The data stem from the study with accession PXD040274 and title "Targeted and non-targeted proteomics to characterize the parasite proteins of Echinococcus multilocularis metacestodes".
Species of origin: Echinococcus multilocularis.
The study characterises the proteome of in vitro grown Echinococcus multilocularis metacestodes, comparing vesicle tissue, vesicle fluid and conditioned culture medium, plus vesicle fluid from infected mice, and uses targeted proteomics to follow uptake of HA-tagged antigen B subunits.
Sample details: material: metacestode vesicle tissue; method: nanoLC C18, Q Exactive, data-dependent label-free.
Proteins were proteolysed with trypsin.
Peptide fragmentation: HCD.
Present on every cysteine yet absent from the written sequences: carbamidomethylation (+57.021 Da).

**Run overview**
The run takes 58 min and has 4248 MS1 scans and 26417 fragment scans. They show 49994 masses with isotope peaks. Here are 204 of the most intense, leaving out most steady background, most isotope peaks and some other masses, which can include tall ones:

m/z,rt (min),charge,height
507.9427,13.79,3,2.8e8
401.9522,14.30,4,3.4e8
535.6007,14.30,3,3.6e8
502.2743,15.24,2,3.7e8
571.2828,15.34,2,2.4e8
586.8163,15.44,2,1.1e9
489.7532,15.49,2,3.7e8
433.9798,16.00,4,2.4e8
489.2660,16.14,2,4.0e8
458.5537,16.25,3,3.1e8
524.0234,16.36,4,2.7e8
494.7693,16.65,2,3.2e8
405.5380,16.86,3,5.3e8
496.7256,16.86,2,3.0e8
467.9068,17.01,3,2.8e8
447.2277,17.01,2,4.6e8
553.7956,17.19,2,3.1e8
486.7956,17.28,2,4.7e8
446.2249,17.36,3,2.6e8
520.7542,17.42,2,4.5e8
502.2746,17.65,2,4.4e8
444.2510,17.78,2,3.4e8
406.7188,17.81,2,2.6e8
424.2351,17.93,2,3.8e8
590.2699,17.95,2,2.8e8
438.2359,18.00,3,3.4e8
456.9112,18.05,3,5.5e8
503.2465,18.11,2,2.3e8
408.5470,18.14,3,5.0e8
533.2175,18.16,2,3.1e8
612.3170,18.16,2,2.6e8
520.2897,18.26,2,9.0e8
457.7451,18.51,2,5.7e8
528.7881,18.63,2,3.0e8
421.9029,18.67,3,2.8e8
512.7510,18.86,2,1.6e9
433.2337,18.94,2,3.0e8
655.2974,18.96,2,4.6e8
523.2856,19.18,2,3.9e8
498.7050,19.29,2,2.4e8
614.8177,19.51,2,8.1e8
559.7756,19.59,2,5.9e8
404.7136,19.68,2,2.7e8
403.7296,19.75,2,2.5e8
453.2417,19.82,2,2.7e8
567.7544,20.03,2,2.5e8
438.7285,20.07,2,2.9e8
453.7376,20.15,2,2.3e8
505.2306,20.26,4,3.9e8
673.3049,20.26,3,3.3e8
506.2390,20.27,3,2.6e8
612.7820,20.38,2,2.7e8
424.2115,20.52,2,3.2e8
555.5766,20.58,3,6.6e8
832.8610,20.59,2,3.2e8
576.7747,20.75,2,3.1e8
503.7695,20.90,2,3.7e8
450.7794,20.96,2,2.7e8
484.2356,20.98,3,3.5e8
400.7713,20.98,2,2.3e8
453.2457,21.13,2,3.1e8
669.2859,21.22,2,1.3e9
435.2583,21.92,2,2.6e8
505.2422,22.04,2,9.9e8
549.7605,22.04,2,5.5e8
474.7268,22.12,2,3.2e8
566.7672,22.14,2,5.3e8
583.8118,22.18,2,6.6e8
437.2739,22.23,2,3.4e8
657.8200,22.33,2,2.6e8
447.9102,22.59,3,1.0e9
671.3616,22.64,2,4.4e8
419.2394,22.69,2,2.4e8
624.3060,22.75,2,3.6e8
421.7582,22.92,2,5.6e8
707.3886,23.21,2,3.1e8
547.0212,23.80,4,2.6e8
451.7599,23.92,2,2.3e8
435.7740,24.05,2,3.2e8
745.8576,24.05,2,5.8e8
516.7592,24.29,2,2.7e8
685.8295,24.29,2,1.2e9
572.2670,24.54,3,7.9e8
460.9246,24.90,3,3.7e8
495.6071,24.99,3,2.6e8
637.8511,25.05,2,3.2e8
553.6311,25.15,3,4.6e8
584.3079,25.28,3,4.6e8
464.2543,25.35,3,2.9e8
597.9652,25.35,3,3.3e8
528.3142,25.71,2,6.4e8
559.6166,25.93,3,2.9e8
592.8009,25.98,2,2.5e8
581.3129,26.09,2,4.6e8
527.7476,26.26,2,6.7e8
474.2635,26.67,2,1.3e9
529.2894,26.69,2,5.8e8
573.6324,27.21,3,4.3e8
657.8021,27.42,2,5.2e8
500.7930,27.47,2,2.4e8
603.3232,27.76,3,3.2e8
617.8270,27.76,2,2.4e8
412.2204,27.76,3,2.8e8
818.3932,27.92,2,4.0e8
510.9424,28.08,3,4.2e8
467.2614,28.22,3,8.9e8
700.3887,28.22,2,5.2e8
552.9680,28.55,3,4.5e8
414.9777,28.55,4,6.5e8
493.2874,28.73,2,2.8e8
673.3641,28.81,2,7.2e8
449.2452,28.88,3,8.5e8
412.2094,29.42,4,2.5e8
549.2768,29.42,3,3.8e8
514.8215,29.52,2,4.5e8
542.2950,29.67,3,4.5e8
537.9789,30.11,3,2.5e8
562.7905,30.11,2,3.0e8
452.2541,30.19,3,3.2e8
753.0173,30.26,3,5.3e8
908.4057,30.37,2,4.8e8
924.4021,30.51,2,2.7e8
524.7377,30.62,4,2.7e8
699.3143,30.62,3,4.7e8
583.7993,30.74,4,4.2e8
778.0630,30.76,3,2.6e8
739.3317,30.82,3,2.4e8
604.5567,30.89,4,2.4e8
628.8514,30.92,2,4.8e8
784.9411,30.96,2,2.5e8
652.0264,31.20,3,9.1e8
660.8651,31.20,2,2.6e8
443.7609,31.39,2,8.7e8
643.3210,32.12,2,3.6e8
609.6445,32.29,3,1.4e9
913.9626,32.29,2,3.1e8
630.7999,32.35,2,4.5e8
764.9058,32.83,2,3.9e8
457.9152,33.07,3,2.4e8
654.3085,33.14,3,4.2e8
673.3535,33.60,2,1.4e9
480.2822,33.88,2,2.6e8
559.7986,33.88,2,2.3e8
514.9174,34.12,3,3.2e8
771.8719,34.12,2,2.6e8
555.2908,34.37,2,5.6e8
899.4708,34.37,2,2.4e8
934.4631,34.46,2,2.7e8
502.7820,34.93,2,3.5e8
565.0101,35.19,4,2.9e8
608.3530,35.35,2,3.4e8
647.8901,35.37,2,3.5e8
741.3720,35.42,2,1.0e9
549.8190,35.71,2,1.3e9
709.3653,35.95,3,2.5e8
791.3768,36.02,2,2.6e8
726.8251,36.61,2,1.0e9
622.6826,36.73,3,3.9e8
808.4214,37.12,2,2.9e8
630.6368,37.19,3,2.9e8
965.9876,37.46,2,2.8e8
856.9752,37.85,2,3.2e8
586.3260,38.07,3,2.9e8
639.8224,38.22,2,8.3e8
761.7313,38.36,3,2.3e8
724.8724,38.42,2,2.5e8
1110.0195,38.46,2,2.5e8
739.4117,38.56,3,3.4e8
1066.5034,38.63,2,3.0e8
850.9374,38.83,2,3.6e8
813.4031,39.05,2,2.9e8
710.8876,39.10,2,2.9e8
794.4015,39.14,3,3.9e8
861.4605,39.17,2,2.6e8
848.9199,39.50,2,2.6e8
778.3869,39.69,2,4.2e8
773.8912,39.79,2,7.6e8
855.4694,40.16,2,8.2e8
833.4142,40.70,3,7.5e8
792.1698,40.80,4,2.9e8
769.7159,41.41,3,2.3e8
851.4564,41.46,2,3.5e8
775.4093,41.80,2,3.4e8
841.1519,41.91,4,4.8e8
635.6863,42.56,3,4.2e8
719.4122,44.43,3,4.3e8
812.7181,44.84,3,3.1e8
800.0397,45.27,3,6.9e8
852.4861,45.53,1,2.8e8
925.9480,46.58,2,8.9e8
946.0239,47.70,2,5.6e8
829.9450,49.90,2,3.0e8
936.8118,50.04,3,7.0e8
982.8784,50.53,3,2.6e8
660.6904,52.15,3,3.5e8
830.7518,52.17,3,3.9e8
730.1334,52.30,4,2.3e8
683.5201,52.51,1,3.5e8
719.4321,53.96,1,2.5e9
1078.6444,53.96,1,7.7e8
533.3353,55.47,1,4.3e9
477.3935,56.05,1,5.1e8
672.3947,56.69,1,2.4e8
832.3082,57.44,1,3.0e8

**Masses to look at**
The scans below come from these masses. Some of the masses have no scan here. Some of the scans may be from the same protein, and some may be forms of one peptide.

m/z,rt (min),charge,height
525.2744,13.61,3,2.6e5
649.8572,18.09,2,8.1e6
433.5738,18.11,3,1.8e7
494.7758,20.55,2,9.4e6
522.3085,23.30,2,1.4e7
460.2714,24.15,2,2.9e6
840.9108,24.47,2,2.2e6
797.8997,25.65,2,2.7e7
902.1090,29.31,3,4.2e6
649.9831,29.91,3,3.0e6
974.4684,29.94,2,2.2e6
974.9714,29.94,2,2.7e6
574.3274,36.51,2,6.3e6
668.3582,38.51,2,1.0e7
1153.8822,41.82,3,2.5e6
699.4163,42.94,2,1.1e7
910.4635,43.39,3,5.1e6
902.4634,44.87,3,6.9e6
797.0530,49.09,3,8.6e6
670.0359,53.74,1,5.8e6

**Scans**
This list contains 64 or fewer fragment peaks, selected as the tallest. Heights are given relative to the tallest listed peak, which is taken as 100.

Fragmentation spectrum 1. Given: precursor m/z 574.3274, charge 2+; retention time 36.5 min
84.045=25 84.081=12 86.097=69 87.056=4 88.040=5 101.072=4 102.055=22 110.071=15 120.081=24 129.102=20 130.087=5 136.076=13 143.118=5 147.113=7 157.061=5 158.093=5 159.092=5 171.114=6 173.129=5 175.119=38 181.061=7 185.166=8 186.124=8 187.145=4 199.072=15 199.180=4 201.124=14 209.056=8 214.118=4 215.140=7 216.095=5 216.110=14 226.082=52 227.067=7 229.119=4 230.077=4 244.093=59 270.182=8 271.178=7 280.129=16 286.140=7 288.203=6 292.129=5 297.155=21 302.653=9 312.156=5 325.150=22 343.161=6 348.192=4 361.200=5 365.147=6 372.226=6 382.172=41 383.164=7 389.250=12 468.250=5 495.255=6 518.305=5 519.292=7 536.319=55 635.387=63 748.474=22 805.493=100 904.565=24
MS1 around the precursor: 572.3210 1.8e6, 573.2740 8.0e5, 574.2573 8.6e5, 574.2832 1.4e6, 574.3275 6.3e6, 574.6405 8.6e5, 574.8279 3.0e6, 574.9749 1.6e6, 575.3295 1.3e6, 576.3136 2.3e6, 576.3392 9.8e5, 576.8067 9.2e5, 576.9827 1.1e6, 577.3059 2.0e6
Assignment: ENVGLVFTIR
Estimated probability: 0.99
From: 60S acidic ribosomal protein P0 (A0A068Y9A4)
Assignments:
immonium E-H2O	84.045
immonium L/I	86.097
immonium N	87.056
a1	102.055
immonium F	120.081
internal GL-CO	143.118
y1-NH3	158.093
internal GL	171.114
y1	175.119
internal NV-CO	186.124
internal TI-CO	187.145
internal NV	214.118
internal TI	215.140
a2	216.095
b2-H2O	226.082
b2-NH3	227.067
b2	244.093
internal VGL	270.182
y2-NH3	271.178
y2	288.203
b3-H2O	325.150
b3	343.161
internal VFT	348.192
y3-NH3	372.226
b4-H2O	382.172
y3	389.250
b5-H2O	495.255
y4-H2O	518.305
y4-NH3	519.292
y4	536.319
y5	635.387
y6	748.474
y7	805.493
y8	904.565

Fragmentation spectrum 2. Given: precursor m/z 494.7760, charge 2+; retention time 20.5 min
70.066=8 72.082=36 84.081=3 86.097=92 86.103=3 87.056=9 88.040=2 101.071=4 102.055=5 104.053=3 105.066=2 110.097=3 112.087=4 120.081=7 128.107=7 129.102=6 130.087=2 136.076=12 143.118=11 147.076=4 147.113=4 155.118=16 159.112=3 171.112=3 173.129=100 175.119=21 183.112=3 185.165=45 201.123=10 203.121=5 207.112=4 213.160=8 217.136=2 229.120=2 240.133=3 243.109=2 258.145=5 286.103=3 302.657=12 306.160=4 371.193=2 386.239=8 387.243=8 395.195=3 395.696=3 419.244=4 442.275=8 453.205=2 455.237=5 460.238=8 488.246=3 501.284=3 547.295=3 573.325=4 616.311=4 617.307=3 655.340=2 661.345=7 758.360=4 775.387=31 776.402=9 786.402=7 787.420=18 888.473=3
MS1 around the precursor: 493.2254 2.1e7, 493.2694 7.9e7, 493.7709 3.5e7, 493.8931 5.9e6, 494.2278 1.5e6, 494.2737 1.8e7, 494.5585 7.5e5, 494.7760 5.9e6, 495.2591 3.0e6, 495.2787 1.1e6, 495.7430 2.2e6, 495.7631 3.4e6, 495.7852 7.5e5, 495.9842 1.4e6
Assignment: VINNQLMR as its M+1 isotope
Estimated probability: 0.99
From: 60S acidic ribosomal protein P0 (A0A068Y9A4)
Assignments:
immonium V	72.082
immonium L/I	86.097
immonium N	87.056
immonium Q	101.071
immonium M	104.053
immonium R-NH3	112.087
y1	175.119
a2	185.165
b2	213.160
internal NQ	243.109
y2	306.160
y3	419.244
y5	661.345
y6-NH3	758.360
y6	775.387
y7	888.473

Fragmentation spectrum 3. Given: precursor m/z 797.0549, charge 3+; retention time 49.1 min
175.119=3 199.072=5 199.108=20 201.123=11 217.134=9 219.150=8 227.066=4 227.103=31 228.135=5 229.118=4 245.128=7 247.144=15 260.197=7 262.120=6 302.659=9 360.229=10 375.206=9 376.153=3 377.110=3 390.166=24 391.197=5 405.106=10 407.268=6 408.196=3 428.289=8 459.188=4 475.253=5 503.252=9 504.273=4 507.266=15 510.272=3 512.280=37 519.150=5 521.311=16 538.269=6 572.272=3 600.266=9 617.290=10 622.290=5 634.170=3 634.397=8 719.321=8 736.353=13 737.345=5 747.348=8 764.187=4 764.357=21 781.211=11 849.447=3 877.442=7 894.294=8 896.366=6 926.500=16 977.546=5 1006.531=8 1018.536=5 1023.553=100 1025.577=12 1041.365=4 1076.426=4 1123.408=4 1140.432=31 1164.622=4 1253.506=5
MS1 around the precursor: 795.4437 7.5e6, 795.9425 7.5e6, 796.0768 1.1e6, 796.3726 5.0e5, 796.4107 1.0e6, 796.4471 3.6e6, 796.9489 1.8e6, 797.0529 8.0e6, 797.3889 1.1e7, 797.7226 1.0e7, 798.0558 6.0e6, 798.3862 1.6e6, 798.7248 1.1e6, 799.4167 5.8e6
Assignment: unknown

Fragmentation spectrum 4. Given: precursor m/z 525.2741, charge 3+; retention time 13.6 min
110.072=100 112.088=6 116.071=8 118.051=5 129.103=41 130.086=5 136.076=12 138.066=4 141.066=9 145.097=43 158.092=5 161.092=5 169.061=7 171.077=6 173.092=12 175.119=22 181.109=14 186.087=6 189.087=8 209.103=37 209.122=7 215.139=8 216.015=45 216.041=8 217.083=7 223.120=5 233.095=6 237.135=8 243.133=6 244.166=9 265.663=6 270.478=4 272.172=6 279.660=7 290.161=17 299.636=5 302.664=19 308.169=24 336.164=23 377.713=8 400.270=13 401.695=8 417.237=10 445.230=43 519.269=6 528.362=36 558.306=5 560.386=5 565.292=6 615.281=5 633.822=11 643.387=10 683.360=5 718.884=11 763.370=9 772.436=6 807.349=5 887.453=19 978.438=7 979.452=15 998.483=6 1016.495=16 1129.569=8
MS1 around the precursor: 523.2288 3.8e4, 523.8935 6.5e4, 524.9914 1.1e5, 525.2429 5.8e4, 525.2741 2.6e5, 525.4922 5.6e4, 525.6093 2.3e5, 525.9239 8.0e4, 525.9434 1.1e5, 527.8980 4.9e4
Assignment: HAVHLEDEDKRPK
Estimated probability: 0.99
From: Lin1 protein (EmuJ_000992100, A0A068YJ47)
Assignments:
immonium H	110.072
immonium R-NH3	112.088
y1-H2O	129.103
y1-NH3	130.086
a2	181.109
b2	209.103
internal LE-CO	215.139
b4^2+	223.120
internal VH	237.135
internal LE	243.133
y2	244.166
b5^2+	279.660
b3-H2O	290.161
b3	308.169
y6-H2O^2+	377.713
y3	400.270
b7^2+	401.695
a4	417.237
b4	445.230
p-H2O^3+	519.269
y4	528.362
b5	558.306
y9^2+	565.292
y10^2+	633.822
y5	643.387
y11^2+	683.360
y12^2+	718.884
y6	772.436
y7	887.453
y8-H2O	998.483
y8	1016.495
y9	1129.569

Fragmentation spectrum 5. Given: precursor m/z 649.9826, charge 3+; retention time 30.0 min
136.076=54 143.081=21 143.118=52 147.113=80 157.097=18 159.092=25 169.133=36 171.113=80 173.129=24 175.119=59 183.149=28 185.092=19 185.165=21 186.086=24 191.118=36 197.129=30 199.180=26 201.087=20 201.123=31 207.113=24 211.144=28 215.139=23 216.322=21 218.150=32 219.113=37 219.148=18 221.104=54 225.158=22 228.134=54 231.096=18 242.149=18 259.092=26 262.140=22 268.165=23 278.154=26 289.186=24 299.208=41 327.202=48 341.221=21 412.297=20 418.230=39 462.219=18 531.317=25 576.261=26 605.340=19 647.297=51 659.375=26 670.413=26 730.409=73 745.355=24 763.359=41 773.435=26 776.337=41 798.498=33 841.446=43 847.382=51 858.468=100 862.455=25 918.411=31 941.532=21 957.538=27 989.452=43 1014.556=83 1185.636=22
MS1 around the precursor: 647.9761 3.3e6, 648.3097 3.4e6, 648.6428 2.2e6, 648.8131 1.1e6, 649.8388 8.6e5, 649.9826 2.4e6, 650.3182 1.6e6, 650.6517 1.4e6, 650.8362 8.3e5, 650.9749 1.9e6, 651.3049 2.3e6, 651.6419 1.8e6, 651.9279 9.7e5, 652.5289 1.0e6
Assignment: FASAVTDAPVAAAEANAEDK
Estimated probability: 0.99
From: 60S acidic ribosomal protein P0 (A0A068Y9A4)
Assignments:
y1	147.113
a2	191.118
b2	219.113
internal VAA	242.149
y2	262.140
internal APV	268.165
a3	278.154
y4	462.219
y5	576.261
y6	647.297
b8-H2O	745.355
b8	763.359
y7	776.337
y8	847.382
y9	918.411
y10	989.452
Likely interfering peptide: IGLGVQAQIEAAK (2+, m/z 649.38): b2 171.113, y2 218.150, y3 289.186, y4 418.230, y6 659.375, y7 730.409, y8 858.468, y9 957.538, y10 1014.556

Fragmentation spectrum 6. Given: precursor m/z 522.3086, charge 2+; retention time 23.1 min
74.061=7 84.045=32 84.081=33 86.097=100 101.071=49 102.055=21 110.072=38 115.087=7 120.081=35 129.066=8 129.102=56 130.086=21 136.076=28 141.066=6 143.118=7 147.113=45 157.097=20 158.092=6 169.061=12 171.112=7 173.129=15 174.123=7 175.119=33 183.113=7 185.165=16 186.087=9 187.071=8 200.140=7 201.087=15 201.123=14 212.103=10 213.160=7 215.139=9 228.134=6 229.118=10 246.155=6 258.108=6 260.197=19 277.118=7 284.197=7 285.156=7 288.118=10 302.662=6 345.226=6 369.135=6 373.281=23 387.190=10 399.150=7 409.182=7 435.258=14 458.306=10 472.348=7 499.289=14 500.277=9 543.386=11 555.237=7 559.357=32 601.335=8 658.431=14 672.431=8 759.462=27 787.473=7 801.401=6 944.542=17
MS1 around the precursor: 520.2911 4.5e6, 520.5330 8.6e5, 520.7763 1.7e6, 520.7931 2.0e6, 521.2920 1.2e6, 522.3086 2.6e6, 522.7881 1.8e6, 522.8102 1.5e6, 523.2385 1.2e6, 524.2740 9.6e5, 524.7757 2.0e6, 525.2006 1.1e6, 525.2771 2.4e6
Assignment: VGQSEAVLLK
Estimated probability: 0.99
From: 60S acidic ribosomal protein P0 (A0A068Y9A4)
Assignments:
immonium E-H2O	84.045
immonium K-NH3	84.081
immonium L/I	86.097
immonium Q	101.071
immonium E	102.055
a2	129.102
y1-NH3	130.086
y1	147.113
b2	157.097
y2	260.197
internal AVL	284.197
b3	285.156
internal SEA	288.118
y3	373.281
internal SEAV	387.190
y8-H2O^2+	435.258
y4	472.348
y5	543.386
b6-NH3	555.237
y6	672.431
y7	759.462
y9	944.542

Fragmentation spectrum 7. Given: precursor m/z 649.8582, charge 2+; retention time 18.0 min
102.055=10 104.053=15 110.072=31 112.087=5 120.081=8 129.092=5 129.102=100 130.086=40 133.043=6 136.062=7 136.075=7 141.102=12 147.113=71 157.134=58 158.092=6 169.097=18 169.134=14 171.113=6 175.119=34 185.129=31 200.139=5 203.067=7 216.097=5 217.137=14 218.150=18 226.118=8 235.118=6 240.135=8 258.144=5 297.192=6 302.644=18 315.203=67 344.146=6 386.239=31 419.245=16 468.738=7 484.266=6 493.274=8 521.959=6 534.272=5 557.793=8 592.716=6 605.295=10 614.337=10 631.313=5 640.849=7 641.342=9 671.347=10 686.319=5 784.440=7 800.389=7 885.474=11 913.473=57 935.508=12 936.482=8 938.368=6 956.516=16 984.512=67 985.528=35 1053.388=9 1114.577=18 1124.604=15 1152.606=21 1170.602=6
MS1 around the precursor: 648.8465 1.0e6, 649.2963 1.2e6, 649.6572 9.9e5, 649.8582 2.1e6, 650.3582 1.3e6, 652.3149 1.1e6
Assignment: ALESNRLEAPAK
Estimated probability: 0.99
From: 60S acidic ribosomal protein P0 (A0A068Y9A4)
Assignments:
immonium E	102.055
immonium R-NH3	112.087
y1-H2O	129.102
y1-NH3	130.086
internal AP-CO	141.102
y1	147.113
a2	157.134
internal AP	169.097
b2	185.129
y2-H2O	200.139
y2	218.150
internal APA	240.135
y3-H2O	297.192
y3	315.203
y4	386.239
y9-H2O^2+	484.266
y9^2+	493.274
y10^2+	557.793
y11^2+	614.337
p-H2O^2+	640.849
p-NH3^2+	641.342
b6	671.347
a8	885.474
b8	913.473
a9	956.516
b9	984.512
y10	1114.577
a11	1124.604
b11	1152.606

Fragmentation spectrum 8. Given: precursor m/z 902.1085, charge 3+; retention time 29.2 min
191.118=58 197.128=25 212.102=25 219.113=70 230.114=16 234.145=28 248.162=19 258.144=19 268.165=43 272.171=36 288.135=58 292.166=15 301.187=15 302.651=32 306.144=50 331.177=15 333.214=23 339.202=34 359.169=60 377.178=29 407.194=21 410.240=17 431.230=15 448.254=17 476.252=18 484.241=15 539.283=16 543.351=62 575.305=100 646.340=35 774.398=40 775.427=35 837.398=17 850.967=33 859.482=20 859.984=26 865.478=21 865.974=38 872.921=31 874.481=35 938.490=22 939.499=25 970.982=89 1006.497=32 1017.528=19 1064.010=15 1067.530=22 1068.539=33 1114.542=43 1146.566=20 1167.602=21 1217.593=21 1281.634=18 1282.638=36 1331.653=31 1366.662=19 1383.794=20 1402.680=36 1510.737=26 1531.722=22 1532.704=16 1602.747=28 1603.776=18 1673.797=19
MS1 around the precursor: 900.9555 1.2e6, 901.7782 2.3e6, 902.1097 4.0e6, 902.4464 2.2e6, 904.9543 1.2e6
Assignment: FASAVTDAPVAAAEANAEDKGAAPTETK as its M+1 isotope
Estimated probability: 0.99
From: 60S acidic ribosomal protein P0 (A0A068Y9A4)
Assignments:
a2	191.118
internal PV	197.128
internal ASA-H2O	212.102
b2	219.113
internal ASA	230.114
y2	248.162
internal SAV	258.144
internal APV	268.165
b3-H2O	288.135
b3	306.144
internal APVA	339.202
b4-H2O	359.169
b4	377.178
internal PVAAA	410.240
a5	448.254
b5	476.252
internal PVAAAE	539.283
y5	575.305
y6	646.340
y8	774.398
y17^2+	837.398
y18^2+	872.921
y20^2+	970.982
y21^2+	1006.497
y10	1017.528
y22^2+	1064.010
y23^2+	1114.542
y11	1146.566
y12	1217.593
y13	1331.653
y14	1402.680
y15	1531.722
y16	1602.747
y17	1673.797

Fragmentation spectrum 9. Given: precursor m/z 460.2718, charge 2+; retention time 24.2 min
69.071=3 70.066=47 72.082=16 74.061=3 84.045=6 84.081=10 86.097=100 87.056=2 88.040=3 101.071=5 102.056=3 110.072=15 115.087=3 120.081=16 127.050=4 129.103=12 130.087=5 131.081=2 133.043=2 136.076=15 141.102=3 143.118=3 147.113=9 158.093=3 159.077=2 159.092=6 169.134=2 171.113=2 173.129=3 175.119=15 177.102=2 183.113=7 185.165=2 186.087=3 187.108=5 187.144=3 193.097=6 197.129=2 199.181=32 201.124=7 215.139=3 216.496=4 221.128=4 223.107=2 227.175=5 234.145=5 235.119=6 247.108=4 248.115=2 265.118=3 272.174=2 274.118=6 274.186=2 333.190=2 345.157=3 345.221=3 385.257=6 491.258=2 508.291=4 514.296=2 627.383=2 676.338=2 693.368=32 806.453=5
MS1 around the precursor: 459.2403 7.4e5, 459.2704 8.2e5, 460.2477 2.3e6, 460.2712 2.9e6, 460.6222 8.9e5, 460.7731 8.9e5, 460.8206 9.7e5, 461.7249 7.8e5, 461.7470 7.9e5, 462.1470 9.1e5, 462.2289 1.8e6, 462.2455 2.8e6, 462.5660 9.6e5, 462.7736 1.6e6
Assignment: IIGQYGLR
Estimated probability: 0.99
From: Small ribosomal subunit protein uS4 (EmuJ_000430500, A0A068XXD6)
Assignments:
immonium Q-NH3	84.045
immonium L/I	86.097
immonium Q	101.071
immonium Y	136.076
internal IG-CO	143.118
y1-NH3	158.093
internal IG	171.113
y1	175.119
internal GQ	186.087
a2	199.181
b2	227.175
y3	345.221
y4-NH3	491.258
y4	508.291
y6-NH3	676.338
y6	693.368
y7	806.453

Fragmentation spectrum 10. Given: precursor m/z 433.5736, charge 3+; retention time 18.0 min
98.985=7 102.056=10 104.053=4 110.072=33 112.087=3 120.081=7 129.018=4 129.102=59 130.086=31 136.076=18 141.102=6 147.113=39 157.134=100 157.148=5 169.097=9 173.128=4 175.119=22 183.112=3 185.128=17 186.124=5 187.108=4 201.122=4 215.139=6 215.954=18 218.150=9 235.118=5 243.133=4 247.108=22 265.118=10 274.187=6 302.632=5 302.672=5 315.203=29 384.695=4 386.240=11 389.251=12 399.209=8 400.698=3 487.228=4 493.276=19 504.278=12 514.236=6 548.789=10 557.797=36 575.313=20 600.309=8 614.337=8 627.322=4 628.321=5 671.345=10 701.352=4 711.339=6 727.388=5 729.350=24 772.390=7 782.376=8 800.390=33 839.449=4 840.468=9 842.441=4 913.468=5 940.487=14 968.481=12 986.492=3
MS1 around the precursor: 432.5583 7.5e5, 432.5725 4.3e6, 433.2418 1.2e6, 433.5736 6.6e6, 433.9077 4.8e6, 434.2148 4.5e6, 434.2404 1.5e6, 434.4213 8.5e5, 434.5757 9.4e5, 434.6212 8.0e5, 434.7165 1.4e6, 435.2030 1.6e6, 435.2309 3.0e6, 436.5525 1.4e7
Same neutral mass as scan 7, at another charge and at about the same time. Shared peaks include scan 7's b8, y1, y2, y3, y4, y9^2+, y10^2+ and y11^2+.
Assignment: ALESNRLEAPAK
Estimated probability: 0.99
From: 60S acidic ribosomal protein P0 (A0A068Y9A4)
Assignments:
immonium E	102.056
immonium R-NH3	112.087
y1-H2O	129.102
y1-NH3	130.086
y1	147.113
a2	157.134
b2	185.128
y2-NH3	201.122
y2	218.150
y3	315.203
y4	386.240
internal ESNR	487.228
y9^2+	493.276
y10-H2O^2+	548.789
y10^2+	557.797
y11^2+	614.337
b6	671.345
b8	913.468

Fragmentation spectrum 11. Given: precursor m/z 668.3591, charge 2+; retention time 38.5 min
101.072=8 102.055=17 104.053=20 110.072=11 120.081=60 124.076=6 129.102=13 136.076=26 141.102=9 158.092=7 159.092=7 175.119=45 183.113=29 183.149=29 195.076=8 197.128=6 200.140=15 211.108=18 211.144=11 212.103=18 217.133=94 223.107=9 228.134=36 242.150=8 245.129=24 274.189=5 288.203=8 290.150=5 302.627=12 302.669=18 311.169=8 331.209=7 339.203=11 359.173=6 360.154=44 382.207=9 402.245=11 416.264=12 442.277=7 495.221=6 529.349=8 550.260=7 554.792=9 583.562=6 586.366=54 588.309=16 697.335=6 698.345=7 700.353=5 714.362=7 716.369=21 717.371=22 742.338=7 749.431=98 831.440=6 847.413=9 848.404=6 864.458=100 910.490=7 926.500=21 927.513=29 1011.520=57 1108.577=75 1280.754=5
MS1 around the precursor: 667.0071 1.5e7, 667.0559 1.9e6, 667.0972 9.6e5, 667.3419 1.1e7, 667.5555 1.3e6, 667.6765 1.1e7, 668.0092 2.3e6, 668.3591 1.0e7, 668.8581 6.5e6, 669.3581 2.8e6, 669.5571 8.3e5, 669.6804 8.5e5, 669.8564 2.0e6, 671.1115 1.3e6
Assignment: INPFDYGLQIR
Estimated probability: 0.99
From: 60S acidic ribosomal protein P0 (A0A068Y9A4)
Assignments:
immonium Q	101.072
immonium F	120.081
immonium Y	136.076
y1-NH3	158.092
y1	175.119
a2	200.140
b2-NH3	211.108
internal PF-CO	217.133
b2	228.134
internal LQ	242.150
internal PF	245.129
y2	288.203
internal NPF	359.173
internal PFD	360.154
y3	416.264
y4	529.349
y9^2+	554.792
y5	586.366
y6	749.431
y7	864.458
y8	1011.520
y9	1108.577
Likely interfering peptide: NPNVAAFMVEPIQGEAGVR (3+, m/z 667.01): b2 212.103, y2 274.189, y3 331.209, y4 402.245, y6 588.309, y7 716.369, y9 926.500

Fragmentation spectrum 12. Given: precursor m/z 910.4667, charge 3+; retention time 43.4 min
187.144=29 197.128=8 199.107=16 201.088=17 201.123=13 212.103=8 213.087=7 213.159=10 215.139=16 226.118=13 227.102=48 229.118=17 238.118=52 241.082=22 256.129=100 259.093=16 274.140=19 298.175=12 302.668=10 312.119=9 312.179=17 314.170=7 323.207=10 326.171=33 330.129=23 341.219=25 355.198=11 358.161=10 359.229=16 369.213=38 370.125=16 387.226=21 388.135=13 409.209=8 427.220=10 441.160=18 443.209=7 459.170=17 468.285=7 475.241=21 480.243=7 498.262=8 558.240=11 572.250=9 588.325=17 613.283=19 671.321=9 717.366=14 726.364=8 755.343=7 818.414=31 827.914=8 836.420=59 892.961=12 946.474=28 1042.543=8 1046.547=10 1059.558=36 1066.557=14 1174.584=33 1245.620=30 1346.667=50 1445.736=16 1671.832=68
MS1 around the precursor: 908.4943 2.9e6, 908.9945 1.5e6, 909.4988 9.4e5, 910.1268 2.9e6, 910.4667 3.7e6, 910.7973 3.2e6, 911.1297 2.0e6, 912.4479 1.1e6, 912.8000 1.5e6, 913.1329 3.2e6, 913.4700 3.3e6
Assignment: ATTIVEEEALPEVTADLQTELYHR as its M+1 isotope
Estimated probability: 0.90
From: Lin1 protein (EmuJ_000992100, A0A068YJ47)
Assignments:
internal TI-CO	187.144
internal TI-H2O	197.128
internal PE-CO	199.107
internal EA	201.088
internal VT	201.123
internal IV	213.159
internal TI	215.139
internal PE	227.102
internal VE	229.118
internal EE-H2O	241.082
b3-H2O	256.129
internal EE	259.093
b3	274.140
internal EEA-H2O	312.119
y2	312.179
internal EAL	314.170
internal PEV	326.171
internal EEA	330.129
internal VEE	358.161
a4	359.229
b4-H2O	369.213
internal EEE-H2O	370.125
b4	387.226
internal EEE	388.135
internal PEVT	427.220
internal EEEA	459.170
b5-H2O	468.285
y3	475.241
y4	588.325
internal PEVTAD	613.283
y5	717.366
b7-H2O	726.364
y6	818.414
y14-NH3^2+	827.914
y14^2+	836.420
y15^2+	892.961
y7	946.474
y8	1059.558
y9	1174.584
y10	1245.620
y11	1346.667
y12	1445.736
y14	1671.832

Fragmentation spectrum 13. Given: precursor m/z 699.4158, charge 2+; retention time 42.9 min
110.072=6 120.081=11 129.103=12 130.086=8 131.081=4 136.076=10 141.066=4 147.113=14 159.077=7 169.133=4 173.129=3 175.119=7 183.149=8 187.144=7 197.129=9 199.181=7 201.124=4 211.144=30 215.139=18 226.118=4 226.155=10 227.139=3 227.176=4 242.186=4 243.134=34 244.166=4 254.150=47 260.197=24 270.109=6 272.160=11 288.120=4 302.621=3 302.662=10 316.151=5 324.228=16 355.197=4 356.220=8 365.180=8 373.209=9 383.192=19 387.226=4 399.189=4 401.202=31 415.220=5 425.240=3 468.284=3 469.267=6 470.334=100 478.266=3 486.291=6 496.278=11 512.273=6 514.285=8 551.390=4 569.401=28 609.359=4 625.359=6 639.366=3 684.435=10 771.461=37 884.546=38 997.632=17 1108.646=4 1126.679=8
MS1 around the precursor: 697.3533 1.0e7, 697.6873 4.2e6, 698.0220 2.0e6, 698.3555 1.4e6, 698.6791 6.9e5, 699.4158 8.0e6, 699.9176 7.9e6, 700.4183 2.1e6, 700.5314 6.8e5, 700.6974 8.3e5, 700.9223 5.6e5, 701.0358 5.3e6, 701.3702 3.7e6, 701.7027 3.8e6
Assignment: GTIEILSDVPLIK
Estimated probability: 0.99
From: 60S acidic ribosomal protein P0 (A0A068Y9A4)
Assignments:
y1-H2O	129.103
y1-NH3	130.086
a2	131.081
b2-H2O	141.066
y1	147.113
b2	159.077
internal VP-CO	169.133
internal LS-CO	173.129
internal PL-CO	183.149
internal TI-CO	187.144
internal VP	197.129
internal IL-CO	199.181
internal LS	201.124
internal PL	211.144
internal TI	215.139
internal IL	227.176
y2-H2O	242.186
internal IE	243.134
a3	244.166
b3-H2O	254.150
y2	260.197
b3	272.160
internal LSD	316.151
internal PLI	324.228
internal IEI	356.220
a4	373.209
b4-H2O	383.192
internal SDVP	399.189
b4	401.202
internal LSDV	415.220
internal DVPL	425.240
y4	470.334
a5	486.291
b5-H2O	496.278
b5	514.285
y5	569.401
b6-H2O	609.359
y6	684.435
y7	771.461
y8	884.546
y9	997.632
y10	1126.679

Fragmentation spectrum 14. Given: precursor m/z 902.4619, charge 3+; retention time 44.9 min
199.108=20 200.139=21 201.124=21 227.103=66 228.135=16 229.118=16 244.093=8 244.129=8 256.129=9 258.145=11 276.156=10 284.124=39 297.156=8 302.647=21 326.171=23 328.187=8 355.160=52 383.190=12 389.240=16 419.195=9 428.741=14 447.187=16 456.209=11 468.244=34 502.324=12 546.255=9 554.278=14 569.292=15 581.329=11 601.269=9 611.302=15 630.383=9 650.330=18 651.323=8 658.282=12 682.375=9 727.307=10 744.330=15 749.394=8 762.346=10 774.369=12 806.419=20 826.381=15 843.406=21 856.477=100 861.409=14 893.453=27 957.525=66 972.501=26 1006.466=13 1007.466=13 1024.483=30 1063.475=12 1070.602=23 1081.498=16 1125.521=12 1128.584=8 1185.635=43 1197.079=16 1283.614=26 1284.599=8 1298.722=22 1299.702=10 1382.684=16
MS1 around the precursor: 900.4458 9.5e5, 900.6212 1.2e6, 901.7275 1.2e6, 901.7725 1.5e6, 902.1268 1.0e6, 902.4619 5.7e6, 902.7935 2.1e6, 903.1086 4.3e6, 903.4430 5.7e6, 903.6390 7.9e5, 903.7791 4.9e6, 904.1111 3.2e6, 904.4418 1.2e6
Assignment: QVFDQGSVYGPEVLDITPEQIIEK as its M+1 isotope
Estimated probability: 0.99
From: 60S acidic ribosomal protein P0 (A0A068Y9A4)
Assignments:
internal TP	199.108
a2	200.139
internal EV-CO	201.124
internal PE	227.103
b2	228.135
internal EV	229.118
internal DQ	244.093
internal GSV	244.129
y2-H2O	258.145
y2	276.156
internal GPE	284.124
internal PEV	326.171
internal VLD	328.187
internal PEQ	355.160
internal GPEV	383.190
y3	389.240
y7^2+	428.741
internal YGPE	447.187
internal TPEQ	456.209
internal PEQI	468.244
y4	502.324
internal PEQII	581.329
b5-NH3	601.269
y5	630.383
b6-NH3	658.282
b7-H2O	744.330
b7	762.346
b8-H2O	843.406
y7	856.477
b8	861.409
y8	957.525
b9-H2O	1006.466
b9-H2O iso1	1007.466
b9	1024.483
b10-H2O	1063.475
y9	1070.602
b10	1081.498
y10	1185.635
y11	1298.722

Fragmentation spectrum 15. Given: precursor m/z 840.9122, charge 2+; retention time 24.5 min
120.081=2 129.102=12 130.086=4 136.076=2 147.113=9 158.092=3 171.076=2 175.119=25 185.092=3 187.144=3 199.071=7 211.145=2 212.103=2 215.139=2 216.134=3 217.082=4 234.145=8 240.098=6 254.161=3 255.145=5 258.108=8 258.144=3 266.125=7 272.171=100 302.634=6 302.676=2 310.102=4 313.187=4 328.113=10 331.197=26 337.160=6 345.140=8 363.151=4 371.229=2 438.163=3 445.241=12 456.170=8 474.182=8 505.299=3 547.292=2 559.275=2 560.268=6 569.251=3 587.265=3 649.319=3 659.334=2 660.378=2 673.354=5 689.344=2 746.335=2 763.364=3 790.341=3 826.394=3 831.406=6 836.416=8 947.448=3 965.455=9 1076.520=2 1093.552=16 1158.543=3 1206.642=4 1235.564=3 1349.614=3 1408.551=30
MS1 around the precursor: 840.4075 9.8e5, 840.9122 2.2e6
Assignment: ESEQIKEYLDNPSK as its M+1 isotope
Estimated probability: 0.99
From: 60S acidic ribosomal protein P0 (A0A068Y9A4)
Assignments:
y1-H2O	129.102
y1-NH3	130.086
immonium Y	136.076
y1	147.113
b2-H2O	199.071
y2-H2O	216.134
b2	217.082
y2	234.145
y3-H2O	313.187
b3-H2O	328.113
y3	331.197
internal SEQ	345.140
internal IKE	371.229
y4	445.241
b4-H2O	456.170
b4	474.182
a5	559.275
y5	560.268
b5-H2O	569.251
b5	587.265
y11-NH3^2+	659.334
y6	673.354
b7-H2O	826.394
p-H2O^2+	831.406
y7	836.416
y8-H2O	947.448
y8	965.455
y9-NH3	1076.520
y9	1093.552
y10	1206.642
b11	1349.614

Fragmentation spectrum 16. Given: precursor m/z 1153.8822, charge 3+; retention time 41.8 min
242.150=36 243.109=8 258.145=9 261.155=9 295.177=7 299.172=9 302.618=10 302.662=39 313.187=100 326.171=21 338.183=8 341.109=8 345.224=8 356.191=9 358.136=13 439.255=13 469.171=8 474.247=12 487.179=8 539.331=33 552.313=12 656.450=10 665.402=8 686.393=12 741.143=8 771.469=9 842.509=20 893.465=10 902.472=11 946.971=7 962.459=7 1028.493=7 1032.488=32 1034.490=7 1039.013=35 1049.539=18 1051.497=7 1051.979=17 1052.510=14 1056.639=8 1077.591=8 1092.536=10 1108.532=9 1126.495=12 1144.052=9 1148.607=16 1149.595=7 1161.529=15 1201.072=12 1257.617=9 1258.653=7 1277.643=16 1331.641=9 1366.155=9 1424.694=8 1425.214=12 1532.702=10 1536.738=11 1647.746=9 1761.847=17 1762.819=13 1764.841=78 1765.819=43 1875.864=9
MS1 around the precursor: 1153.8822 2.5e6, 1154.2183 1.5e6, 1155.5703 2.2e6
Assignment: IQNNEESELN(deam)ALGAVIDDEAGIEPSRGETEEK as its M+2 isotope
Estimated probability: 0.60
Other possibilities: IQNNEESELNALGAVIDDEAGIEPSRGETEEK as its M+3 isotope, probability 0.25
From: Lin1 protein (EmuJ_000992100, A0A068YJ47)
Assignments (best match):
b2	242.150
y2-H2O	258.145
b3-H2O	338.183
b3	356.191
y9	1032.488
y20^2+	1051.497
y10	1161.529
y23^2+	1201.072
y24^2+	1257.617
y12	1331.641
b31-NH3^2+	1647.746

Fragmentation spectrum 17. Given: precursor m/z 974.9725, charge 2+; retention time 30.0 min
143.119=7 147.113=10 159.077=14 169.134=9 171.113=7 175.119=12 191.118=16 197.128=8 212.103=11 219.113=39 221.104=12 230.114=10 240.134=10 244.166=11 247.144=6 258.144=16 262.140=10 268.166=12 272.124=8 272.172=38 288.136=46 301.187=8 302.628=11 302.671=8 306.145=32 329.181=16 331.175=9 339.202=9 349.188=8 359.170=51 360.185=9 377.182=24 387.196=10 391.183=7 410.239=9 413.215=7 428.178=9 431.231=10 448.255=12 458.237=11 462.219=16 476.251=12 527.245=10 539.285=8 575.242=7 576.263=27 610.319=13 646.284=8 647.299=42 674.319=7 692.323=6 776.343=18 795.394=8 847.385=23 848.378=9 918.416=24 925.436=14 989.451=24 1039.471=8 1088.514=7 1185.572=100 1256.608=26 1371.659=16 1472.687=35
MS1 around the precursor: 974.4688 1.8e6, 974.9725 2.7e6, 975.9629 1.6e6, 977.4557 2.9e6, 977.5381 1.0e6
Assignment: FASAVTDAPVAAAEANAEDK as its M+1 isotope
Estimated probability: 0.99
From: 60S acidic ribosomal protein P0 (A0A068Y9A4)
Assignments:
internal AV-CO	143.119
y1	147.113
internal AS	159.077
internal PV-CO	169.134
internal AV	171.113
a2	191.118
internal PV	197.128
internal ASA-H2O	212.103
b2	219.113
internal ASA	230.114
internal SAV-H2O	240.134
internal SAV	258.144
y2	262.140
internal APV	268.166
internal AAE	272.124
b3-H2O	288.136
b3	306.145
internal ASAV	329.181
internal APVA	339.202
a4	349.188
b4-H2O	359.170
b4	377.182
y3	391.183
internal PVAAA	410.239
a5	448.255
b5-H2O	458.237
y4	462.219
b5	476.251
internal PVAAAE	539.285
y5	576.263
y6	647.299
b7-H2O	674.319
b7	692.323
y7	776.343
y8	847.385
y9	918.416
y10	989.451
y11	1088.514
y12	1185.572
y13	1256.608
y15	1472.687

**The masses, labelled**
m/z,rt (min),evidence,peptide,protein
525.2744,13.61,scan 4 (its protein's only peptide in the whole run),HAVHLEDEDKRPK,Lin1 protein (A0A068YJ47) (rests on one peptide)
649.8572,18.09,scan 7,ALESNRLEAPAK,60S acidic ribosomal protein P0 (A0A068Y9A4)
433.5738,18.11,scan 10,ALESNRLEAPAK,60S acidic ribosomal protein P0 (A0A068Y9A4)
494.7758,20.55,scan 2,VINNQLMR as its M+1 isotope,60S acidic ribosomal protein P0 (A0A068Y9A4)
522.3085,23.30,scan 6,VGQSEAVLLK,60S acidic ribosomal protein P0 (A0A068Y9A4)
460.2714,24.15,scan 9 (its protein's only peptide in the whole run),IIGQYGLR,Small ribosomal subunit protein uS4 (A0A068XXD6) (rests on one peptide)
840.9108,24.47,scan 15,ESEQIKEYLDNPSK as its M+1 isotope,60S acidic ribosomal protein P0 (A0A068Y9A4)
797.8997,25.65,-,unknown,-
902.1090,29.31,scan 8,FASAVTDAPVAAAEANAEDKGAAPTETK as its M+1 isotope,60S acidic ribosomal protein P0 (A0A068Y9A4)
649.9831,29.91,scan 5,FASAVTDAPVAAAEANAEDK,60S acidic ribosomal protein P0 (A0A068Y9A4)
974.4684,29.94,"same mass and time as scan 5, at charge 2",FASAVTDAPVAAAEANAEDK,60S acidic ribosomal protein P0 (A0A068Y9A4)
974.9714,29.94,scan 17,FASAVTDAPVAAAEANAEDK as its M+1 isotope,60S acidic ribosomal protein P0 (A0A068Y9A4)
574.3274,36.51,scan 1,ENVGLVFTIR,60S acidic ribosomal protein P0 (A0A068Y9A4)
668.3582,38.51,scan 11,INPFDYGLQIR,60S acidic ribosomal protein P0 (A0A068Y9A4)
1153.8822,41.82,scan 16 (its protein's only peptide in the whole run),IQNNEESELN(deam)ALGAVIDDEAGIEPSRGETEEK as its M+2 isotope (uncertain),Lin1 protein (A0A068YJ47) (rests on one peptide)
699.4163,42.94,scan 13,GTIEILSDVPLIK,60S acidic ribosomal protein P0 (A0A068Y9A4)
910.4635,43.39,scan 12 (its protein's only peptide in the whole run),ATTIVEEEALPEVTADLQTELYHR as its M+1 isotope,Lin1 protein (A0A068YJ47) (rests on one peptide)
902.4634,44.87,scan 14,QVFDQGSVYGPEVLDITPEQIIEK as its M+1 isotope,60S acidic ribosomal protein P0 (A0A068Y9A4)
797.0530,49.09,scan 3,unknown,-
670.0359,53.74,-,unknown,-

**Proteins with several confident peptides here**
- Scans 1, 2, 5, 6, 7, 8, 10, 11, 13, 14, 15 and 17: 10 peptides of 60S acidic ribosomal protein P0 (A0A068Y9A4). These scans cover residues 64-71, 84-93, 101-112, 150-162, 167-176, 180-214 and 261-302 of its 323 residues.
- Scans 4, 12 and 16: 3 peptides of Lin1 protein (EmuJ_000992100, A0A068YJ47). These scans cover residues 7-19, 124-147 and 240-271 of its 343 residues.